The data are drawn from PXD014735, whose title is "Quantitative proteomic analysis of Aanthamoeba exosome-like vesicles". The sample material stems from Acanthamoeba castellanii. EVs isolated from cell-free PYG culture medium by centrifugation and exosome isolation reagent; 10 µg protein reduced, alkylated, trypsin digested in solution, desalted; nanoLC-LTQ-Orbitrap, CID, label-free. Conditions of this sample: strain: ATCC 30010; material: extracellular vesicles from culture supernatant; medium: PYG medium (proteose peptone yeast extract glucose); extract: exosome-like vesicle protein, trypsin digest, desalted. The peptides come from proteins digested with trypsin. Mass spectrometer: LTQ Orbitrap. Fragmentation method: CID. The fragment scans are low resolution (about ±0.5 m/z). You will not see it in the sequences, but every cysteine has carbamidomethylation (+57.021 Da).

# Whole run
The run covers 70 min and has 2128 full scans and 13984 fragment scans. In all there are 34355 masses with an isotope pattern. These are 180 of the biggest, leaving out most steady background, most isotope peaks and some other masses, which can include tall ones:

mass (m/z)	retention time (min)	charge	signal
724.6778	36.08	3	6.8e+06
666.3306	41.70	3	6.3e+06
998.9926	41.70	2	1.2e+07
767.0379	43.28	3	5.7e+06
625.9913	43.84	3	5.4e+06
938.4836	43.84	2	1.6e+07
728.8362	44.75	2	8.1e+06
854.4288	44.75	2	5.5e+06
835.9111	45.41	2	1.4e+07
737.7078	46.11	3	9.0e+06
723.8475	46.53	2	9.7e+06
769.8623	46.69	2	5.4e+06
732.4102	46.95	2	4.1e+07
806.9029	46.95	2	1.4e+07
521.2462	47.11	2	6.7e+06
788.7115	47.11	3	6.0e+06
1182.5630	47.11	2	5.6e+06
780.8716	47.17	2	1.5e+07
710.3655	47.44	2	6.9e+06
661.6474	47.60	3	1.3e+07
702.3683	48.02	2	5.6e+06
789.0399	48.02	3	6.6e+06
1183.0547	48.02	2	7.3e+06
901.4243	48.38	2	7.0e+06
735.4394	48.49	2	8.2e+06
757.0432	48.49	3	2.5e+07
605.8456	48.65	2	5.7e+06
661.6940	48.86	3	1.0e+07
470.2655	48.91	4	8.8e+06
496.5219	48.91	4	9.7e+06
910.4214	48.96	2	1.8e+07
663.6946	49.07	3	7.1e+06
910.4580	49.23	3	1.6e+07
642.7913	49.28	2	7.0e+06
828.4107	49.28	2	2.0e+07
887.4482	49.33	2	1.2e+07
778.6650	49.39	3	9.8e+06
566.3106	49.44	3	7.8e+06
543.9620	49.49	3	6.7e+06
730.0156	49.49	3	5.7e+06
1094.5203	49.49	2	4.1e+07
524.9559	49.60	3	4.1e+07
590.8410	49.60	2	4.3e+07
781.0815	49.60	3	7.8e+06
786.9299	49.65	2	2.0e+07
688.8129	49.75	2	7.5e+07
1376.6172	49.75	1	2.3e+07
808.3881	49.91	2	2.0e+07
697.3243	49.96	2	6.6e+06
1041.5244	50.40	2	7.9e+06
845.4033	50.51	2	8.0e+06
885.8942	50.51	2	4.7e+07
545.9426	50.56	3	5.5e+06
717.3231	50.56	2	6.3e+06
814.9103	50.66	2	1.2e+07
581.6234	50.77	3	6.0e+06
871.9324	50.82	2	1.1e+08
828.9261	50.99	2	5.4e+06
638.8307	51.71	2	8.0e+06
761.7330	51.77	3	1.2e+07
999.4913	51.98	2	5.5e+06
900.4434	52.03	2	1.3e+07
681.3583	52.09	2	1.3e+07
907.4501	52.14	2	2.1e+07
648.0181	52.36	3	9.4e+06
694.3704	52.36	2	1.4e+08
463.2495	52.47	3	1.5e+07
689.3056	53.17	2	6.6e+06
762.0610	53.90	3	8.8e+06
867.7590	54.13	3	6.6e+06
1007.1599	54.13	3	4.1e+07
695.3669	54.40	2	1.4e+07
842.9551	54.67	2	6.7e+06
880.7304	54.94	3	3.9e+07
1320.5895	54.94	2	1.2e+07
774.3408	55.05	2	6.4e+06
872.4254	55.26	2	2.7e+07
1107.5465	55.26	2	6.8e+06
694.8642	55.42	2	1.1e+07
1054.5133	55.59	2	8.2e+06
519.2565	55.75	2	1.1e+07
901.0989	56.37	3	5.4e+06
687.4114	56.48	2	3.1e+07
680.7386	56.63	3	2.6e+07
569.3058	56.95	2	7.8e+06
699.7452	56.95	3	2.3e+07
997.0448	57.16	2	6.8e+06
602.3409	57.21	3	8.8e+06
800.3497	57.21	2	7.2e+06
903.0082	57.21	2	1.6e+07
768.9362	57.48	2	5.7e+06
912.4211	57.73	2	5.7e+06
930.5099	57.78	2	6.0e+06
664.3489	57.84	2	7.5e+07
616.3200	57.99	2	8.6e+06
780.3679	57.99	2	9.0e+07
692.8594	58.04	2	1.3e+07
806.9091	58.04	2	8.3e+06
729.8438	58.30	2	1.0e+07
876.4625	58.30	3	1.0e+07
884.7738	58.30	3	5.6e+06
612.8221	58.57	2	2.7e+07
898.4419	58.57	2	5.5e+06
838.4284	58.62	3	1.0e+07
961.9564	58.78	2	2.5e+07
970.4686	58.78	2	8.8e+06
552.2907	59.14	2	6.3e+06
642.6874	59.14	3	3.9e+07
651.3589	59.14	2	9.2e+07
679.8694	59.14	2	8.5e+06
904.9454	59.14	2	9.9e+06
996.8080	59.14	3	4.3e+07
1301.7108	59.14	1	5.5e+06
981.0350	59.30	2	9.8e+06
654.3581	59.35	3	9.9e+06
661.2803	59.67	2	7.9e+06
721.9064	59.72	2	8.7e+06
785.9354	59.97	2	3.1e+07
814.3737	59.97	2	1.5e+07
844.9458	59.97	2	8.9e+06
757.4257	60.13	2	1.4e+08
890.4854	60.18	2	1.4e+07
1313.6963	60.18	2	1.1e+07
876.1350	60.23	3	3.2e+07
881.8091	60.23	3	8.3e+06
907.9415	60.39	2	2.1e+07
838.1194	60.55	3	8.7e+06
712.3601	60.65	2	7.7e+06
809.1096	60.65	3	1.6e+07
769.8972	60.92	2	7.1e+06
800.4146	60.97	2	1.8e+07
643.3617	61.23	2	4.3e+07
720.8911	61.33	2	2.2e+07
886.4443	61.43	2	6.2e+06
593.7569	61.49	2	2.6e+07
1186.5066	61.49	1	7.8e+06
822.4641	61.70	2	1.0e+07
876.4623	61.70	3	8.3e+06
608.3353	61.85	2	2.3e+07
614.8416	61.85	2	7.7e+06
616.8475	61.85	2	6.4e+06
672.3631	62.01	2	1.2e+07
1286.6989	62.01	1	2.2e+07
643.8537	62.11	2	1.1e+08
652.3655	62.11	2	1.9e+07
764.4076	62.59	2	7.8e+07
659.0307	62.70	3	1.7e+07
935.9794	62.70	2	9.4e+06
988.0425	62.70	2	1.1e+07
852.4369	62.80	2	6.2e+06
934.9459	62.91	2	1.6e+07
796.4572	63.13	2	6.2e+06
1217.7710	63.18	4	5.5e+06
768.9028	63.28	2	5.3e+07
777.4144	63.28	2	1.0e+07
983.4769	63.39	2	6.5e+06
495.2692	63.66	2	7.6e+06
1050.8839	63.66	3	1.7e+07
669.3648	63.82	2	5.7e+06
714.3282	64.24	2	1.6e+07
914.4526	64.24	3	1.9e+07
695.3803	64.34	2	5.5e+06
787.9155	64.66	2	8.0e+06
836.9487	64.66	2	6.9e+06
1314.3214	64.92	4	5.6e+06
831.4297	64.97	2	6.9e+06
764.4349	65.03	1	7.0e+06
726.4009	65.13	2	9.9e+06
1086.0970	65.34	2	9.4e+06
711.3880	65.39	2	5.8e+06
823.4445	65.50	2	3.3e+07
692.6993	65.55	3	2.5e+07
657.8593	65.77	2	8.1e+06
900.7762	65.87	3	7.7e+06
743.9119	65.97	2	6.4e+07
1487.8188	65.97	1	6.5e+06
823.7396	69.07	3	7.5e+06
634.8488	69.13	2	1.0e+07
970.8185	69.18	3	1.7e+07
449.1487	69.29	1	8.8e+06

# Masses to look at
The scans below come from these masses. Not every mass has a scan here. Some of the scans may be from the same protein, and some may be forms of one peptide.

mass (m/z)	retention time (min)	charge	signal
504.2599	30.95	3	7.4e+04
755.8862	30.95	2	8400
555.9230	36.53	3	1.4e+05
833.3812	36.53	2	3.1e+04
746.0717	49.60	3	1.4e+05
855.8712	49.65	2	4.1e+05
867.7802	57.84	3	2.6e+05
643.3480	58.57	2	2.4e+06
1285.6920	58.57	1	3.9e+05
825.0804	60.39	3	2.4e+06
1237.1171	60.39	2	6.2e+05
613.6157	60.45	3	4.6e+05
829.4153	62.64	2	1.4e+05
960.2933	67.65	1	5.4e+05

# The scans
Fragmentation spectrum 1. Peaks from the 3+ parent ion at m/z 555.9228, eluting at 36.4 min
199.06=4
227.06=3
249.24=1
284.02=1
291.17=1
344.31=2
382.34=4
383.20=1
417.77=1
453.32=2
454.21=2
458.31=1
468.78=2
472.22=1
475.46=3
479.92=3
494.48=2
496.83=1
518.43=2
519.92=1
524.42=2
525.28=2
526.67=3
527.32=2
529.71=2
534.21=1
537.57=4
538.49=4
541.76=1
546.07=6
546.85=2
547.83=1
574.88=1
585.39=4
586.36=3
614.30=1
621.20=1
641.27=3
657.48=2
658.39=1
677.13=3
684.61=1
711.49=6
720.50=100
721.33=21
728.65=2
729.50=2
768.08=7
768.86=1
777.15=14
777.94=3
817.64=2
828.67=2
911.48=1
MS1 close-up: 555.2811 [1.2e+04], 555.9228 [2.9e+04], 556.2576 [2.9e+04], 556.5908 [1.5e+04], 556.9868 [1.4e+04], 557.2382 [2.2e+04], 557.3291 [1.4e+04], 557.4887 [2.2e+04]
Matched peaks:
| m/z | ion |
|---|---|
| 641.27 | y10^2+ |
| 677.13 | y11^2+ +A |
| 720.50 | y12^2+ +S |
| 777.15 | y13^2+ +L |
| 227.06 | b2 +IL |
| 526.67 | b10^2+ |
Candidate: ILSALHGCAECFCK
ID confidence: probable
Runners-up: none
Source protein: Acanthaporin domain-containing protein (ACA1_154230, L8GZX0)

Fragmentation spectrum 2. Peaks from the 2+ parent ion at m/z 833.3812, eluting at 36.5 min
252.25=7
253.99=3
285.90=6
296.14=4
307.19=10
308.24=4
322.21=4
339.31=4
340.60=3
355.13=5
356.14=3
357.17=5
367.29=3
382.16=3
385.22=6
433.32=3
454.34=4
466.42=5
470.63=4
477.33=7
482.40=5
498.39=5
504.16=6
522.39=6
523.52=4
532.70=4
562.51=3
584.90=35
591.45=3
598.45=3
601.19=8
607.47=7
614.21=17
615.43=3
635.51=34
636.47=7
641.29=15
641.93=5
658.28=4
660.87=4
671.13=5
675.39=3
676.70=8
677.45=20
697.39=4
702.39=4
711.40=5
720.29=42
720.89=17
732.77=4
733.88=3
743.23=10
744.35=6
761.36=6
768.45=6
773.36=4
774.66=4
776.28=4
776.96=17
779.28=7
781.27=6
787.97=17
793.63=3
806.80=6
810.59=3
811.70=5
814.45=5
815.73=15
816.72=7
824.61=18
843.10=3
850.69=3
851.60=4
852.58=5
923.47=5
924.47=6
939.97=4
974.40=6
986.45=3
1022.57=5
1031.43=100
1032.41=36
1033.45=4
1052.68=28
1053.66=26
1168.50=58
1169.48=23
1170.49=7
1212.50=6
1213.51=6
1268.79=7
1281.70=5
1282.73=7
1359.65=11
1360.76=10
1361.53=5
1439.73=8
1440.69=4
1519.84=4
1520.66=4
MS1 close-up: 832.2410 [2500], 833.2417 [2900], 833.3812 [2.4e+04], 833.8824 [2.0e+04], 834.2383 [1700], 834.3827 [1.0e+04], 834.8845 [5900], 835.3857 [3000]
The same neutral mass as scan 1, in a different charge state and at about the same time. The peaks in common include scan 1's y10^2+, y12^2+ and y13^2+.
Matched peaks:
| m/z | ion |
|---|---|
| 307.19 | y2 +CK |
| 454.34 | y3 +F |
| 614.21 | y4 +C |
| 743.23 | y5 +E |
| 814.45 | y6 +A |
| 974.40 | y7 +C |
| 1031.43 | y8 +G |
| 1168.50 | y9 +H |
| 584.90 | y9^2+ |
| 1281.70 | y10 +L |
| 641.29 | y10^2+ |
| 1439.73 | y12 +SA |
| 720.29 | y12^2+ |
| 776.96 | y13^2+ +L |
| 385.22 | b4 |
| 498.39 | b5 +L |
| 635.51 | b6 +H |
| 852.58 | b8 +GC |
| 923.47 | b9 +A |
| 1052.68 | b10 +E |
| 1212.50 | b11 +C |
| 1359.65 | b12 +F |
| 1519.84 | b13 +C |
| 296.14 | b3-H2O |
| 367.29 | b4-H2O |
| 607.47 | a6 |
| 824.61 | p-H2O^2+ |
| 636.47 | b6 isotope |
| 744.35 | y5 isotope |
| 1032.41 | y8 isotope |
| 1169.48 | y9 isotope |
| 1213.51 | b11 isotope |
| 1360.76 | b12 isotope |
| 1440.69 | y12 isotope |
| 1520.66 | b13 isotope |
Candidate: ILSALHGCAECFCK
ID confidence: confident
Runners-up: none
Source protein: Acanthaporin domain-containing protein (ACA1_154230, L8GZX0)

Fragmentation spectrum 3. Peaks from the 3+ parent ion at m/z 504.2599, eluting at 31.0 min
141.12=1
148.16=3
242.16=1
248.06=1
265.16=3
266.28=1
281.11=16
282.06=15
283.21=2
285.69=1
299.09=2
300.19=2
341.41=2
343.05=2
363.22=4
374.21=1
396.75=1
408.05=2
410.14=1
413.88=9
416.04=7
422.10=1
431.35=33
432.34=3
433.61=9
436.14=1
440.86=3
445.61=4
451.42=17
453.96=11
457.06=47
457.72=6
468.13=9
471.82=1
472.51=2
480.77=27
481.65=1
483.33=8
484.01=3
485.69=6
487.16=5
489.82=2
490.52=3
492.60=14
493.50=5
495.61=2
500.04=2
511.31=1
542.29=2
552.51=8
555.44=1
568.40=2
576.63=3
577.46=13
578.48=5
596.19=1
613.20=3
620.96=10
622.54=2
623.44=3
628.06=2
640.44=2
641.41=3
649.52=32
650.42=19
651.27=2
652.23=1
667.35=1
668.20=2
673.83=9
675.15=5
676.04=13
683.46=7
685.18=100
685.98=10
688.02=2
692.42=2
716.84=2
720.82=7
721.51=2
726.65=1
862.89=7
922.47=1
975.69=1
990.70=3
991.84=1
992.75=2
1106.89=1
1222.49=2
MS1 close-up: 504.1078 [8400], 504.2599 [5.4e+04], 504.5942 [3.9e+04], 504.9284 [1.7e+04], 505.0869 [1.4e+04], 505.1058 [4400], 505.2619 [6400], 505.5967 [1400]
Matched peaks:
| m/z | ion |
|---|---|
| 577.46 | y5 |
| 431.35 | y7^2+ +FH |
| 552.51 | y9^2+ +IE |
| 620.96 | y10^2+ +H |
| 649.52 | y11^2+ +G |
| 433.61 | y11^3+ |
| 685.18 | y12^2+ +A |
| 457.06 | y12^3+ |
| 480.77 | y13^3+ +A |
| 468.13 | b9^2+ |
| 676.04 | y12-H2O^2+ |
| 673.83 | b13-H2O^2+ |
| 578.48 | y5 isotope |
Candidate: AAAGHIEFHSLTEK
ID confidence: confident
Runners-up: none
Source protein: Proteasome subunit alpha type (ACA1_170940, L8HH61)

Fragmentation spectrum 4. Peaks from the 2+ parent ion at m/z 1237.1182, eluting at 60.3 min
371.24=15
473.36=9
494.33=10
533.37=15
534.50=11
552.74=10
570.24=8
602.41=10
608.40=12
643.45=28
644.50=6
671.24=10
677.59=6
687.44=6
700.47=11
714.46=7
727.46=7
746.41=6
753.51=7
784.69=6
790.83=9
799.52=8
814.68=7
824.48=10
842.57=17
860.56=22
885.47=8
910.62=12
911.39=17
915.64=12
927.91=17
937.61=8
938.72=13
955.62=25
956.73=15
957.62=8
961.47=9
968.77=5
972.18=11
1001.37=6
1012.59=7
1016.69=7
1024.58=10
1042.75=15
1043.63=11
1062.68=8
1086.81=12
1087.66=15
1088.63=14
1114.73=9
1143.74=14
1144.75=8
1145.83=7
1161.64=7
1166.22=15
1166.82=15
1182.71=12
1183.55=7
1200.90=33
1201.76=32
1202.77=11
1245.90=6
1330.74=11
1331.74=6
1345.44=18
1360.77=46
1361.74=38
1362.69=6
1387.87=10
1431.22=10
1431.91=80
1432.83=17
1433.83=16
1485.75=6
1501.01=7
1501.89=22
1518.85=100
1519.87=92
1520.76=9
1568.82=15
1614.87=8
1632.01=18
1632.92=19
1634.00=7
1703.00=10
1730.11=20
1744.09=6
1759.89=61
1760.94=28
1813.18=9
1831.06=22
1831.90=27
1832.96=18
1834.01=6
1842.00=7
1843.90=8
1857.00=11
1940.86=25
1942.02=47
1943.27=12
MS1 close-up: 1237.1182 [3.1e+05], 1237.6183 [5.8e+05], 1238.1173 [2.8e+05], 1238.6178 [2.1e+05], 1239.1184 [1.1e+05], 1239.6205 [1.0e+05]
Matched peaks:
| m/z | ion |
|---|---|
| 533.37 | y4 |
| 860.56 | y7 +DLV |
| 1086.81 | y9 +PE |
| 1143.74 | y10 +G |
| 1200.90 | y11 +G |
| 1360.77 | y12 +C |
| 1431.91 | y13 +A |
| 1518.85 | y14 +S |
| 1632.01 | y15 +I |
| 1703.00 | y16 +A |
| 1759.89 | y17 +G |
| 1831.06 | y18 +A |
| 1001.37 | y20^2+ +GI |
| 1166.22 | y23^2+ +CAV |
| 473.36 | b5 |
| 643.45 | b7 +GI |
| 714.46 | b8 +A |
| 842.57 | b10 +GA |
| 955.62 | b11 +I |
| 1042.75 | b12 +S |
| 1330.74 | b15 +ACG |
| 1387.87 | b16 +G |
| 1842.00 | b20 |
| 1182.71 | y11-H2O |
| 1614.87 | y15-NH3 |
| 753.51 | b9-H2O |
| 824.48 | b10-H2O |
| 937.61 | b11-H2O |
| 1024.58 | b12-H2O |
| 814.68 | a10 |
| 644.50 | b7 isotope |
| 956.73 | b11 isotope |
| 1043.63 | b12 isotope |
| 1144.75 | y10 isotope |
| 1183.55 | y11-H2O isotope |
| 1331.74 | b15 isotope |
| 1361.74 | y12 isotope |
| 1432.83 | y13 isotope |
| 1519.87 | y14 isotope |
| 1632.92 | y15 isotope |
| 1760.94 | y17 isotope |
| 1831.90 | y18 isotope |
Candidate: AACAVGIAGAISACGGPEDLVCILK
ID confidence: confident
Runners-up: none
Source protein: Acanthaporin domain-containing protein (ACA1_154230, L8GZX0)

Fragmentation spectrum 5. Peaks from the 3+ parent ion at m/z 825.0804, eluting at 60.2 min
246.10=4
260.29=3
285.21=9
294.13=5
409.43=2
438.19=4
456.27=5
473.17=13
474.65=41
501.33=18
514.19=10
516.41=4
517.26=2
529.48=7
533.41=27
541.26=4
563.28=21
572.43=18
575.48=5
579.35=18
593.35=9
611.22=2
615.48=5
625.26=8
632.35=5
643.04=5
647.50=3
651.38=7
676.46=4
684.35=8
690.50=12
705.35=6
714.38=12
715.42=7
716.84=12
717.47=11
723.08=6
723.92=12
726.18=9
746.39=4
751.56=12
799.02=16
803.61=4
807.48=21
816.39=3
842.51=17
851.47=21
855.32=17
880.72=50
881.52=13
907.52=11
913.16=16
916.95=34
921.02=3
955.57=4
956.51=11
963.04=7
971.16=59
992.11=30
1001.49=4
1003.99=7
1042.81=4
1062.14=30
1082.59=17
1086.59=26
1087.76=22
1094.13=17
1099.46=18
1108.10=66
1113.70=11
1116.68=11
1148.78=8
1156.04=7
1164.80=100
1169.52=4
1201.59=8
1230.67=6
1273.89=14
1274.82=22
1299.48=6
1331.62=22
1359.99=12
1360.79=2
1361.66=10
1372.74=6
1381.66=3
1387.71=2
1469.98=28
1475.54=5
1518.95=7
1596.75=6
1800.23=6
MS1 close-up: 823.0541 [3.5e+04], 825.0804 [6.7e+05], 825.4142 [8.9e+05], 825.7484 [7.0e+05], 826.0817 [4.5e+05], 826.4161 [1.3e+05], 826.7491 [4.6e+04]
The same neutral mass as scan 4, at another charge and at about the same time. Recurring here: scan 4's b5, b8, b10, b11, b16, y4, y9 and y14.
Matched peaks:
| m/z | ion |
|---|---|
| 260.29 | y2 +LK |
| 533.41 | y4 +CI |
| 632.35 | y5 +V |
| 1086.59 | y9 |
| 572.43 | y10^2+ +G |
| 716.84 | y13^2+ +ACG |
| 1518.95 | y14 +S |
| 816.39 | y15^2+ +I |
| 880.72 | y17^2+ +GA |
| 1201.59 | y24^2+ |
| 473.17 | b5 |
| 714.38 | b8 +GIA |
| 842.51 | b10 +GA |
| 955.57 | b11 +I |
| 1113.70 | b13 +SA |
| 1273.89 | b14 +C |
| 1387.71 | b16 +GG |
| 971.16 | b21^2+ |
| 516.41 | y4-NH3 |
| 992.11 | y20-H2O^2+ |
| 285.21 | b3-H2O |
| 625.26 | b7-H2O |
| 807.48 | b18^2+ or y15-H2O^2+ |
| 715.42 | b8 isotope |
| 1087.76 | y9 isotope |
Candidate: AACAVGIAGAISACGGPEDLVCILK
ID confidence: confident
Runners-up: none
Source protein: Acanthaporin domain-containing protein (ACA1_154230, L8GZX0)

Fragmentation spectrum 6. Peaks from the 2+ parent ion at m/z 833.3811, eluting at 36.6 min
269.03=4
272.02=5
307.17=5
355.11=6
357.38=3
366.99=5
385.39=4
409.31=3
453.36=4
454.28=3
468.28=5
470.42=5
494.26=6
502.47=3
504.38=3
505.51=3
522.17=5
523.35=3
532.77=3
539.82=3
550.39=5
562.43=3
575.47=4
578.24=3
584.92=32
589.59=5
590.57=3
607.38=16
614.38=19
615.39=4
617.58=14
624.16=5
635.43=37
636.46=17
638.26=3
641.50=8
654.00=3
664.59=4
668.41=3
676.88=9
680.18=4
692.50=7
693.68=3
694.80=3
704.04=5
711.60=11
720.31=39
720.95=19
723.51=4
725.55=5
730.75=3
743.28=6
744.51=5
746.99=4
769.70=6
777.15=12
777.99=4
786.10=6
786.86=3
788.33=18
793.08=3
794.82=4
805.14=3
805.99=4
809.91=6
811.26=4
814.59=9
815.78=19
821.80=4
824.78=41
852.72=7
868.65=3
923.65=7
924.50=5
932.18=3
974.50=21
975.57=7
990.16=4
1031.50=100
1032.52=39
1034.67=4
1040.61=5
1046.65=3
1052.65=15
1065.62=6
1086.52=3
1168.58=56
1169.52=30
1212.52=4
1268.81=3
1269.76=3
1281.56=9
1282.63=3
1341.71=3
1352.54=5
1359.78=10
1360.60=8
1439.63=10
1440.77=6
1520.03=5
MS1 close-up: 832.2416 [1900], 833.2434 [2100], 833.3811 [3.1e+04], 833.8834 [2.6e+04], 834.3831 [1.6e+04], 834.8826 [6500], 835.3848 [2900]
The same precursor as scan 2 and at about the same time. The peaks in common include scan 2's y8, y9, y9^2+, y10, y10^2+, y12, y12^2+ and y13^2+.
Matched peaks:
| m/z | ion |
|---|---|
| 307.17 | y2 +CK |
| 614.38 | y4 +CF |
| 814.59 | y6 +AE |
| 974.50 | y7 +C |
| 1031.50 | y8 +G |
| 1168.58 | y9 +H |
| 584.92 | y9^2+ |
| 1281.56 | y10 +L |
| 641.50 | y10^2+ |
| 676.88 | y11^2+ +A |
| 1439.63 | y12 +S |
| 720.31 | y12^2+ |
| 777.15 | y13^2+ +L |
| 385.39 | b4 |
| 635.43 | b6 +LH |
| 692.50 | b7 +G |
| 923.65 | b9 +CA |
| 1052.65 | b10 +E |
| 1359.78 | b12 +CF |
| 711.60 | y12-H2O^2+ |
| 617.58 | b6-H2O |
| 1034.67 | b10-H2O |
| 1341.71 | b12-H2O |
| 357.38 | a4 |
| 470.42 | a5 |
| 824.78 | p-H2O^2+ |
| 615.39 | y4 isotope |
| 636.46 | b6 isotope |
| 693.68 | b7 isotope |
| 924.50 | b9 isotope |
| 975.57 | y7 isotope |
| 1032.52 | y8 isotope |
| 1169.52 | y9 isotope |
| 1282.63 | y10 isotope |
| 1360.60 | b12 isotope |
| 1440.77 | y12 isotope |
Candidate: ILSALHGCAECFCK
ID confidence: confident
Runners-up: none
Source protein: Acanthaporin domain-containing protein (ACA1_154230, L8GZX0)

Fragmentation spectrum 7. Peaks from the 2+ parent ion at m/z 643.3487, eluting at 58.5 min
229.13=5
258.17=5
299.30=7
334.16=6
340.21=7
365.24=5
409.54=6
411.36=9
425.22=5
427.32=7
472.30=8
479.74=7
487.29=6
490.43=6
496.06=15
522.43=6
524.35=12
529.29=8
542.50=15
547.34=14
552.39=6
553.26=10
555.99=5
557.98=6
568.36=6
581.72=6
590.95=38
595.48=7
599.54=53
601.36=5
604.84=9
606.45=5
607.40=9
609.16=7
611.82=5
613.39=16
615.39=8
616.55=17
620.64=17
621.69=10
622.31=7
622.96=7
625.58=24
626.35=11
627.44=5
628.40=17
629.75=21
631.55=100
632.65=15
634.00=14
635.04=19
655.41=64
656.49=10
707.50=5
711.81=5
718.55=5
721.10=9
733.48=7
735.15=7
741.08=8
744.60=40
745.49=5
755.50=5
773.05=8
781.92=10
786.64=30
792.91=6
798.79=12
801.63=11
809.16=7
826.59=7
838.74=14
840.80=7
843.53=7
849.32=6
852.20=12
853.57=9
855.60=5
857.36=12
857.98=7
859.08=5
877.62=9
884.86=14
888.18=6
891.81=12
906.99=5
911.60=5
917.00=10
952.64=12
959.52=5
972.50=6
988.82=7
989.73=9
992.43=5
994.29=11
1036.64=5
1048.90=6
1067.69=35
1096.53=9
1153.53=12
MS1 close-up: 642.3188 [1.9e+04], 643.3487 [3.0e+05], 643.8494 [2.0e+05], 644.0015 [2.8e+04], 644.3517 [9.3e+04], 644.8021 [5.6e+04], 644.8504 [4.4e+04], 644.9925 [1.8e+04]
Matched peaks:
| m/z | ion |
|---|---|
| 631.55 | y6 |
| 744.60 | y7 +L |
| 542.50 | b5 |
| 655.41 | b6 +L |
| 853.57 | b8 +PT |
| 952.64 | b9 +V |
| 1067.69 | b10 +D |
| 613.39 | y6-H2O |
| 411.36 | b4-H2O |
| 524.35 | b5-H2O |
| 632.65 | y6 isotope |
| 656.49 | b6 isotope |
| 745.49 | y7 isotope |
Candidate: EIADLLPTVDLS
ID confidence: confident
Runners-up: none
Source protein: Proteasome subunit alpha type (ACA1_170940, L8HH61)

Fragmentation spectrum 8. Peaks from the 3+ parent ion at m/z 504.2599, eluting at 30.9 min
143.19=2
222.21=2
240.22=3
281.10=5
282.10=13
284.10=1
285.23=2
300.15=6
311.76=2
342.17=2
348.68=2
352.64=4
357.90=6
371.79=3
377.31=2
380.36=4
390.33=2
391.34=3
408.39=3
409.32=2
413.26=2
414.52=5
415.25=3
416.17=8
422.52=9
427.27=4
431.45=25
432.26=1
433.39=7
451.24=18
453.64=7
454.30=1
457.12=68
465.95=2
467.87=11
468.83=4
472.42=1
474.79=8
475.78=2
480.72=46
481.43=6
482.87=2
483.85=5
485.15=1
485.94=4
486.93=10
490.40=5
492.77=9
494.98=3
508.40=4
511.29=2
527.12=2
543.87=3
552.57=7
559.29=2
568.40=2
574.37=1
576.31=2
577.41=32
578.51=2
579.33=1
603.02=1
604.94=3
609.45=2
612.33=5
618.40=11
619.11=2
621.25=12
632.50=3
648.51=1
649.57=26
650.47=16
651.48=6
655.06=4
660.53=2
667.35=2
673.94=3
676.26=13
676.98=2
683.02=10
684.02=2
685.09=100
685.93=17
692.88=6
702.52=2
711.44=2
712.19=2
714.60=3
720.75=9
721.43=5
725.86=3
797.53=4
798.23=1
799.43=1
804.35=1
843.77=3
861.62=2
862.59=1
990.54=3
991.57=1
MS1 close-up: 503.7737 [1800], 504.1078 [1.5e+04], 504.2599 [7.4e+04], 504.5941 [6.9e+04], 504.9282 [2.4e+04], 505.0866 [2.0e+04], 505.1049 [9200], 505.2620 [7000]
The same precursor as scan 3 and at about the same time. Recurring here: scan 3's b9^2+, y5, y7^2+, y10^2+, y11^2+, y12^2+, y12^3+ and y13^3+.
Matched peaks:
| m/z | ion |
|---|---|
| 490.40 | y4 |
| 577.41 | y5 +S |
| 431.45 | y7^2+ +FH |
| 990.54 | y8 +E |
| 621.25 | y10^2+ +HI |
| 649.57 | y11^2+ +G |
| 685.09 | y12^2+ +A |
| 457.12 | y12^3+ |
| 720.75 | y13^2+ +A |
| 480.72 | y13^3+ |
| 797.53 | b8 |
| 467.87 | b9^2+ +H |
| 511.29 | b10^2+ +S |
| 618.40 | b12^2+ +LT |
| 683.02 | b13^2+ +E |
| 486.93 | y8-H2O^2+ |
| 422.52 | y7-H2O^2+ or y7-NH3^2+ |
| 451.24 | y12-H2O^3+ or y12-NH3^3+ |
| 676.26 | y12-H2O^2+ or y12-NH3^2+ |
| 578.51 | y5 isotope |
| 991.57 | y8 isotope |
Candidate: AAAGHIEFHSLTEK
ID confidence: confident
Runners-up: none
Source protein: Proteasome subunit alpha type (ACA1_170940, L8HH61)

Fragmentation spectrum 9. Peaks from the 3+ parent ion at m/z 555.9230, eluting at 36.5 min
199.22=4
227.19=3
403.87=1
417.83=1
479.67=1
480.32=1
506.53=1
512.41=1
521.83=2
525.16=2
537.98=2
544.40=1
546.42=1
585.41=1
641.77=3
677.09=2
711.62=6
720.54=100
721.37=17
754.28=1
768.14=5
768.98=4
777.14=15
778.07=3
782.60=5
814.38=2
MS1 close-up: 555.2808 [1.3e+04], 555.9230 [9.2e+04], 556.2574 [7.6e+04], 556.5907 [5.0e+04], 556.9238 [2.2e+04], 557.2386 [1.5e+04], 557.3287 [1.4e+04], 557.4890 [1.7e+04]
The same neutral mass as scan 6, at another charge and at about the same time. Recurring here: scan 6's y11^2+, y12^2+ and y13^2+.
Matched peaks:
| m/z | ion |
|---|---|
| 677.09 | y11^2+ |
| 720.54 | y12^2+ +S |
| 777.14 | y13^2+ +L |
| 227.19 | b2 +IL |
| 199.22 | a2 |
Candidate: ILSALHGCAECFCK
ID confidence: probable
Runners-up: none
Source protein: Acanthaporin domain-containing protein (ACA1_154230, L8GZX0)

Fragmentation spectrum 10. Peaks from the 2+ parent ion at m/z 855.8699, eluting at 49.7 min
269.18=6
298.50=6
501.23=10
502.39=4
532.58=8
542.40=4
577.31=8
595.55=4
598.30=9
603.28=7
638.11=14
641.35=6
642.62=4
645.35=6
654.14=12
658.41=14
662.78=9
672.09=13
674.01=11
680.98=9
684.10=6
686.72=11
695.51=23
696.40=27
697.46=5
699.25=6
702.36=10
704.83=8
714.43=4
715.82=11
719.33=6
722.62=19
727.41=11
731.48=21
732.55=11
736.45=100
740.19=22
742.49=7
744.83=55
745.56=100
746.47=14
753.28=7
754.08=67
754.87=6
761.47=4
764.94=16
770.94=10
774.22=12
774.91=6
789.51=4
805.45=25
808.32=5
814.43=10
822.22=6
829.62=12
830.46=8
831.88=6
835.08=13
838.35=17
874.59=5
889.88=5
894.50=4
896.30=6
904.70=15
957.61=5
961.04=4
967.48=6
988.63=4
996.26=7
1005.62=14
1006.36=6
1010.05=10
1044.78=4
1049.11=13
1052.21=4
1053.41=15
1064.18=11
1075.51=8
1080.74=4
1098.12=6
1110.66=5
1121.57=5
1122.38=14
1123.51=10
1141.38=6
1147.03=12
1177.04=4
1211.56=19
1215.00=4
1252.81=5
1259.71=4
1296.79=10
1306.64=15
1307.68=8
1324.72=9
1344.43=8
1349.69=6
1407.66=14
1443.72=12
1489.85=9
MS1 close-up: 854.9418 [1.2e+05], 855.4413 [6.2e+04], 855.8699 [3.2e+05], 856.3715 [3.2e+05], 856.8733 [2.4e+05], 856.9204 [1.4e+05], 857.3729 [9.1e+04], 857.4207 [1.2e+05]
Matched peaks: no assignments
Candidate: unidentified

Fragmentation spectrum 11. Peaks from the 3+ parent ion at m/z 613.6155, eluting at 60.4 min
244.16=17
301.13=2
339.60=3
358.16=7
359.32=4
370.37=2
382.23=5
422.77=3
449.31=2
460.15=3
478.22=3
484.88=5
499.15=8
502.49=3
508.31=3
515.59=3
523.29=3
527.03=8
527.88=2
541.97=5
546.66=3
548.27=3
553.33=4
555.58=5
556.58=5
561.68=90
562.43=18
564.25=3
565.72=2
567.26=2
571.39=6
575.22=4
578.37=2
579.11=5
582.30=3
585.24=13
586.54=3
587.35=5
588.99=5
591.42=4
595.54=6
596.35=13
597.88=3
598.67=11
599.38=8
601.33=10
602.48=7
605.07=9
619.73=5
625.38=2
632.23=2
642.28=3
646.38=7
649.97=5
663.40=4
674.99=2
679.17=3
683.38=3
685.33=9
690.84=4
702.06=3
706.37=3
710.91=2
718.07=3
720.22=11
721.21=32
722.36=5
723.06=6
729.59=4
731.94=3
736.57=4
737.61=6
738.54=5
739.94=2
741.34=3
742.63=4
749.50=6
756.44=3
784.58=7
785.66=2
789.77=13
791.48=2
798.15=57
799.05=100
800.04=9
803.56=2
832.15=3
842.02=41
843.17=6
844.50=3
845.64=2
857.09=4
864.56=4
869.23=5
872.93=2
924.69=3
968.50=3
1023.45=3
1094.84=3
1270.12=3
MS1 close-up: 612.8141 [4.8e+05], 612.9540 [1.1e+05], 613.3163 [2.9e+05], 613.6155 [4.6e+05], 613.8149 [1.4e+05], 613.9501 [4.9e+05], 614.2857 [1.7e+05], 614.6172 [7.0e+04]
Matched peaks: no assignments
Candidate: no peptide assigned

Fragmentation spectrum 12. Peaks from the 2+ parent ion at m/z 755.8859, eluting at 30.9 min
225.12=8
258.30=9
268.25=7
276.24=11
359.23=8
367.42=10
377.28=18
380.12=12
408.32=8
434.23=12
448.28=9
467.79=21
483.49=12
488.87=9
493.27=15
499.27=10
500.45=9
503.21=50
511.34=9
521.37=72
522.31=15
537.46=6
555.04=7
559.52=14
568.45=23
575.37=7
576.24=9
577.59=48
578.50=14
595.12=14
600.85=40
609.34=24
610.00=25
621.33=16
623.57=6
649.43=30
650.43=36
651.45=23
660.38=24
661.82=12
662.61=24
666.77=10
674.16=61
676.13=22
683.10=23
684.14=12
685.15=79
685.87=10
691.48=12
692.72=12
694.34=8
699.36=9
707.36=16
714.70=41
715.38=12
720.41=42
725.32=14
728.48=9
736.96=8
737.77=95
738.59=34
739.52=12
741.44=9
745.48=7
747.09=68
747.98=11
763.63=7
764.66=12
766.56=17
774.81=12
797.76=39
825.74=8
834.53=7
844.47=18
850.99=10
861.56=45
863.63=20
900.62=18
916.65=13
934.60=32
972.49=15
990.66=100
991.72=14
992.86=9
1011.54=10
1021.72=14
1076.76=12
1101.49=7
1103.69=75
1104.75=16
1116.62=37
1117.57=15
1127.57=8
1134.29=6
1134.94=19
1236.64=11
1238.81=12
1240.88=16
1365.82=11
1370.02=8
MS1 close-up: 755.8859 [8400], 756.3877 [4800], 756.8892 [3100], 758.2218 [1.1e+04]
Same neutral mass as scan 3, at another charge and at about the same time. The peaks in common include that scan's y5, y11^2+ and y12^2+.
Matched peaks:
| m/z | ion |
|---|---|
| 276.24 | y2 +EK |
| 377.28 | y3 +T |
| 577.59 | y5 +SL |
| 714.70 | y6 +H |
| 861.56 | y7 +F |
| 990.66 | y8 +E |
| 1103.69 | y9 +I |
| 1240.88 | y10 +H |
| 649.43 | y11^2+ +G |
| 685.15 | y12^2+ +A |
| 720.41 | y13^2+ +A |
| 408.32 | b5 |
| 521.37 | b6 +I |
| 650.43 | b7 +E |
| 934.60 | b9 +FH |
| 1021.72 | b10 +S |
| 258.30 | y2-H2O |
| 916.65 | b9-H2O |
| 747.09 | p-H2O^2+ |
| 522.31 | b6 isotope |
| 578.50 | y5 isotope |
| 991.72 | y8 isotope |
| 1104.75 | y9 isotope |
Candidate: AAAGHIEFHSLTEK
ID confidence: confident
Runners-up: none
Source protein: Proteasome subunit alpha type (ACA1_170940, L8HH61)

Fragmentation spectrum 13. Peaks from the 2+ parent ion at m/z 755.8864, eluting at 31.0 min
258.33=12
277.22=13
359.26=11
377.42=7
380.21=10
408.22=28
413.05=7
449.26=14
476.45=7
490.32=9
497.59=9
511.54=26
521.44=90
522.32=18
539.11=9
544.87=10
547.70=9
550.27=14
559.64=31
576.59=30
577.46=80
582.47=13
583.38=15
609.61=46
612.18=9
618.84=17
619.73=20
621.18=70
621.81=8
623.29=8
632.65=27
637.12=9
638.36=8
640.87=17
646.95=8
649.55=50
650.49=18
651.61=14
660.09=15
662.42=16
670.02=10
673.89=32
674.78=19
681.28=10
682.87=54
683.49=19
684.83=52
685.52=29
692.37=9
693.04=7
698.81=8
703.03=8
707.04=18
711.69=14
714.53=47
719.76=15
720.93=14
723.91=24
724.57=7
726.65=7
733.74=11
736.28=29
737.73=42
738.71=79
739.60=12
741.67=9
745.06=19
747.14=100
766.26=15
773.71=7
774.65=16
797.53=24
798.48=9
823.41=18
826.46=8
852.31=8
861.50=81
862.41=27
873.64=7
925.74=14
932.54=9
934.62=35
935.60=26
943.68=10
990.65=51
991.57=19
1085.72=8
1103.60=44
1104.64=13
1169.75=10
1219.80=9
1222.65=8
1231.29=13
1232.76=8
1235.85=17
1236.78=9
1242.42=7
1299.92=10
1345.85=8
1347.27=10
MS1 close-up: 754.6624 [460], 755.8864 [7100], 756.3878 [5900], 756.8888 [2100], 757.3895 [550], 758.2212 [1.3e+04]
The same neutral mass as scan 3, in a different charge state and at about the same time. The peaks in common include that scan's y5, y10^2+, y11^2+ and y12^2+.
Matched peaks:
| m/z | ion |
|---|---|
| 377.42 | y3 +TEK |
| 490.32 | y4 +L |
| 577.46 | y5 +S |
| 714.53 | y6 +H |
| 861.50 | y7 +F |
| 990.65 | y8 +E |
| 1103.60 | y9 +I |
| 621.18 | y10^2+ +H |
| 649.55 | y11^2+ +G |
| 684.83 | y12^2+ +A |
| 408.22 | b5 |
| 521.44 | b6 +I |
| 797.53 | b8 +EF |
| 934.62 | b9 +H |
| 1235.85 | b12 +SLT |
| 682.87 | b13^2+ +E |
| 1085.72 | y9-H2O |
| 747.14 | p-H2O^2+ |
| 522.32 | b6 isotope |
| 798.48 | b8 isotope |
| 862.41 | y7 isotope |
| 935.60 | b9 isotope |
| 991.57 | y8 isotope |
| 1104.64 | y9 isotope |
| 1236.78 | b12 isotope |
Candidate: AAAGHIEFHSLTEK
ID confidence: confident
Runners-up: none
Source protein: Proteasome subunit alpha type (ACA1_170940, L8HH61)

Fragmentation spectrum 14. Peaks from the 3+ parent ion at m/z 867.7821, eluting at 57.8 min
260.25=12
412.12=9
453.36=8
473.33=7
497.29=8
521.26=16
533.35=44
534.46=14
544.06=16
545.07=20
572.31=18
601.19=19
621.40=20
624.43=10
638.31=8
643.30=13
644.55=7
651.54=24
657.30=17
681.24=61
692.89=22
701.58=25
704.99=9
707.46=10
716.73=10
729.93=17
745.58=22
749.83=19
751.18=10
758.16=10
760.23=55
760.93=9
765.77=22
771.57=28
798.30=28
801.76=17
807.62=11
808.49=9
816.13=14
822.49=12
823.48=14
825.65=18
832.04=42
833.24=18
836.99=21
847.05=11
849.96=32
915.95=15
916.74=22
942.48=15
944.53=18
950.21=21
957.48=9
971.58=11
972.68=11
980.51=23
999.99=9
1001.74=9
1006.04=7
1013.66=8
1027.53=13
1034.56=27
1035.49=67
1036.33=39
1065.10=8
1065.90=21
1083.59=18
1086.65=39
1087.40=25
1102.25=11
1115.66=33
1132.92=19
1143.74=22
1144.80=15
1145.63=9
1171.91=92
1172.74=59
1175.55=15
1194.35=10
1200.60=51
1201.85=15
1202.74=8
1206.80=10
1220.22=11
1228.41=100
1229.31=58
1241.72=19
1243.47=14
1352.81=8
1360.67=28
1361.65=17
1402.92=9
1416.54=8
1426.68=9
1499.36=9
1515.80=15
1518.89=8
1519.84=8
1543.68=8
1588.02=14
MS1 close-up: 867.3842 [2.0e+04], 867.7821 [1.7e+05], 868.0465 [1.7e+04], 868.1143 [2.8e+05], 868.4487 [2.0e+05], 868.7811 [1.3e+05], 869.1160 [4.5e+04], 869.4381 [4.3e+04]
Compared with scan 4, the neutral mass is about 128.10 Da heavier. Shared peaks include scan 4's y4, y9, y10, y11, y12 and y14. Moved by the same mass: scan 4's b7 to 771.57 (b8 here), b11 to 1083.59 (b12 here), b16 to 1515.80 (b17 here).
Matched peaks:
| m/z | ion |
|---|---|
| 260.25 | y2 +LK |
| 533.35 | y4 +CI |
| 745.58 | y6 +LV |
| 1086.65 | y9 +PED |
| 544.06 | y9^2+ |
| 1143.74 | y10 +G |
| 1200.60 | y11 +G |
| 1360.67 | y12 +C |
| 681.24 | y12^2+ |
| 716.73 | y13^2+ +A |
| 1518.89 | y14 +S |
| 760.23 | y14^2+ |
| 915.95 | y18^2+ |
| 972.68 | y19^2+ +I |
| 771.57 | b8 |
| 1083.59 | b12 |
| 1241.72 | b14 +SA |
| 621.40 | b14^2+ |
| 701.58 | b15^2+ +C |
| 729.93 | b16^2+ +G |
| 1515.80 | b17 +G |
| 1035.49 | b22^2+ |
| 1171.91 | b24^2+ +CI |
| 1228.41 | b25^2+ +L |
| 971.58 | y8-H2O |
| 601.19 | b6 or y11^2+ |
| 534.46 | y4 isotope |
| 1144.80 | y10 isotope |
| 1361.65 | y12 isotope |
| 1519.84 | y14 isotope |
Candidate: KAACAVGIAGAISACGGPEDLVCILK
ID confidence: confident
Runners-up: none
Source protein: Acanthaporin domain-containing protein (ACA1_154230, L8GZX0)

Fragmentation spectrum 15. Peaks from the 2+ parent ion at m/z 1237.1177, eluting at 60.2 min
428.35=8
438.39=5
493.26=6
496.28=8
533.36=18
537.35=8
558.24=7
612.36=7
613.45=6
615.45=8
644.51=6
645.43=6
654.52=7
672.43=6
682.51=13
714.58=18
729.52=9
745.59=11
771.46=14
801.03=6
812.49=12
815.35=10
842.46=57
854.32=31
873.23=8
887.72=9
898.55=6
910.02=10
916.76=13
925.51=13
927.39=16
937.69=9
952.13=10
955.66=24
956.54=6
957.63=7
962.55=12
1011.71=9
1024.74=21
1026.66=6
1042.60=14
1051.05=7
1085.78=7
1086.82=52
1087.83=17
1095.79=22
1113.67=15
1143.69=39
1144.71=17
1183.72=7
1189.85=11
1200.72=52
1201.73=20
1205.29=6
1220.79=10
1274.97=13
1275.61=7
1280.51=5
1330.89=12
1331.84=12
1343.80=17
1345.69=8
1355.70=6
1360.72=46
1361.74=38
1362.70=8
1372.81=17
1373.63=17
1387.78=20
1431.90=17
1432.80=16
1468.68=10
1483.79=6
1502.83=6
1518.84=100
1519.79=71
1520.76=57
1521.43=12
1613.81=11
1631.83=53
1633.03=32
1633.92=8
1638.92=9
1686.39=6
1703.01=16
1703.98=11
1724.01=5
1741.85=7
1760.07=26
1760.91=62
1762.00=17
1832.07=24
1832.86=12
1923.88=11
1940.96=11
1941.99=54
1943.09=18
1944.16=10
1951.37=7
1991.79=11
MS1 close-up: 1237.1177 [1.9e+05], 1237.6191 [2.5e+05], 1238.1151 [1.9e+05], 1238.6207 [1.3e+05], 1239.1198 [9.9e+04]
Same precursor as scan 4 and at about the same time. Shared peaks include that scan's y10, y11, y12, y13, y14, y15, y16 and y17.
Matched peaks:
| m/z | ion |
|---|---|
| 533.36 | y4 |
| 745.59 | y6 +LV |
| 1086.82 | y9 +PED |
| 1143.69 | y10 +G |
| 1200.72 | y11 +G |
| 1360.72 | y12 +C |
| 1431.90 | y13 +A |
| 1518.84 | y14 +S |
| 1631.83 | y15 +I |
| 1703.01 | y16 +A |
| 1760.07 | y17 +G |
| 714.58 | b8 |
| 771.46 | b9 +G |
| 842.46 | b10 +A |
| 955.66 | b11 +I |
| 1042.60 | b12 +S |
| 1113.67 | b13 +A |
| 1330.89 | b15 +CG |
| 1387.78 | b16 +G |
| 1613.81 | b18 +PE |
| 1940.96 | b21 +DLV |
| 1183.72 | y11-NH3 |
| 1343.80 | y12-NH3 |
| 1741.85 | y17-H2O |
| 937.69 | b11-H2O |
| 1024.74 | b12-H2O |
| 1095.79 | b13-H2O |
| 1085.78 | a13 |
| 956.54 | b11 isotope |
| 1087.83 | y9 isotope |
| 1144.71 | y10 isotope |
| 1201.73 | y11 isotope |
| 1331.84 | b15 isotope |
| 1361.74 | y12 isotope |
| 1432.80 | y13 isotope |
| 1519.79 | y14 isotope |
| 1703.98 | y16 isotope |
Candidate: AACAVGIAGAISACGGPEDLVCILK
ID confidence: confident
Runners-up: none
Source protein: Acanthaporin domain-containing protein (ACA1_154230, L8GZX0)

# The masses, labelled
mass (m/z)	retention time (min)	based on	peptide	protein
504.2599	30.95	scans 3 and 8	AAAGHIEFHSLTEK	Proteasome subunit alpha type (L8HH61)
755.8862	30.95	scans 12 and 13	AAAGHIEFHSLTEK	Proteasome subunit alpha type (L8HH61)
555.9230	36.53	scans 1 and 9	ILSALHGCAECFCK	Acanthaporin domain-containing protein (L8GZX0)
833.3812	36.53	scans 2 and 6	ILSALHGCAECFCK	Acanthaporin domain-containing protein (L8GZX0)
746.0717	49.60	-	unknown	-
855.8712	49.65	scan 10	unknown	-
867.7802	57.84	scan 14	KAACAVGIAGAISACGGPEDLVCILK	Acanthaporin domain-containing protein (L8GZX0)
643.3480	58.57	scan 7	EIADLLPTVDLS	Proteasome subunit alpha type (L8HH61)
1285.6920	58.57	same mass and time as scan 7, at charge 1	EIADLLPTVDLS	Proteasome subunit alpha type (L8HH61)
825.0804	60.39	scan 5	AACAVGIAGAISACGGPEDLVCILK	Acanthaporin domain-containing protein (L8GZX0)
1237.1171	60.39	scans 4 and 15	AACAVGIAGAISACGGPEDLVCILK	Acanthaporin domain-containing protein (L8GZX0)
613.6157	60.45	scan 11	unknown	-
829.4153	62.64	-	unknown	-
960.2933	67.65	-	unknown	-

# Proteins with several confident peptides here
- Scans 1, 2, 4, 5, 6, 9, 14 and 15: 3 peptides of Acanthaporin domain-containing protein (ACA1_154230, L8GZX0). These scans cover residues 115-154 of its 167 residues.
- Scans 3, 7, 8, 12 and 13: 2 peptides of Proteasome subunit alpha type (ACA1_170940, L8HH61). These scans cover residues 218-243 of its 251 residues.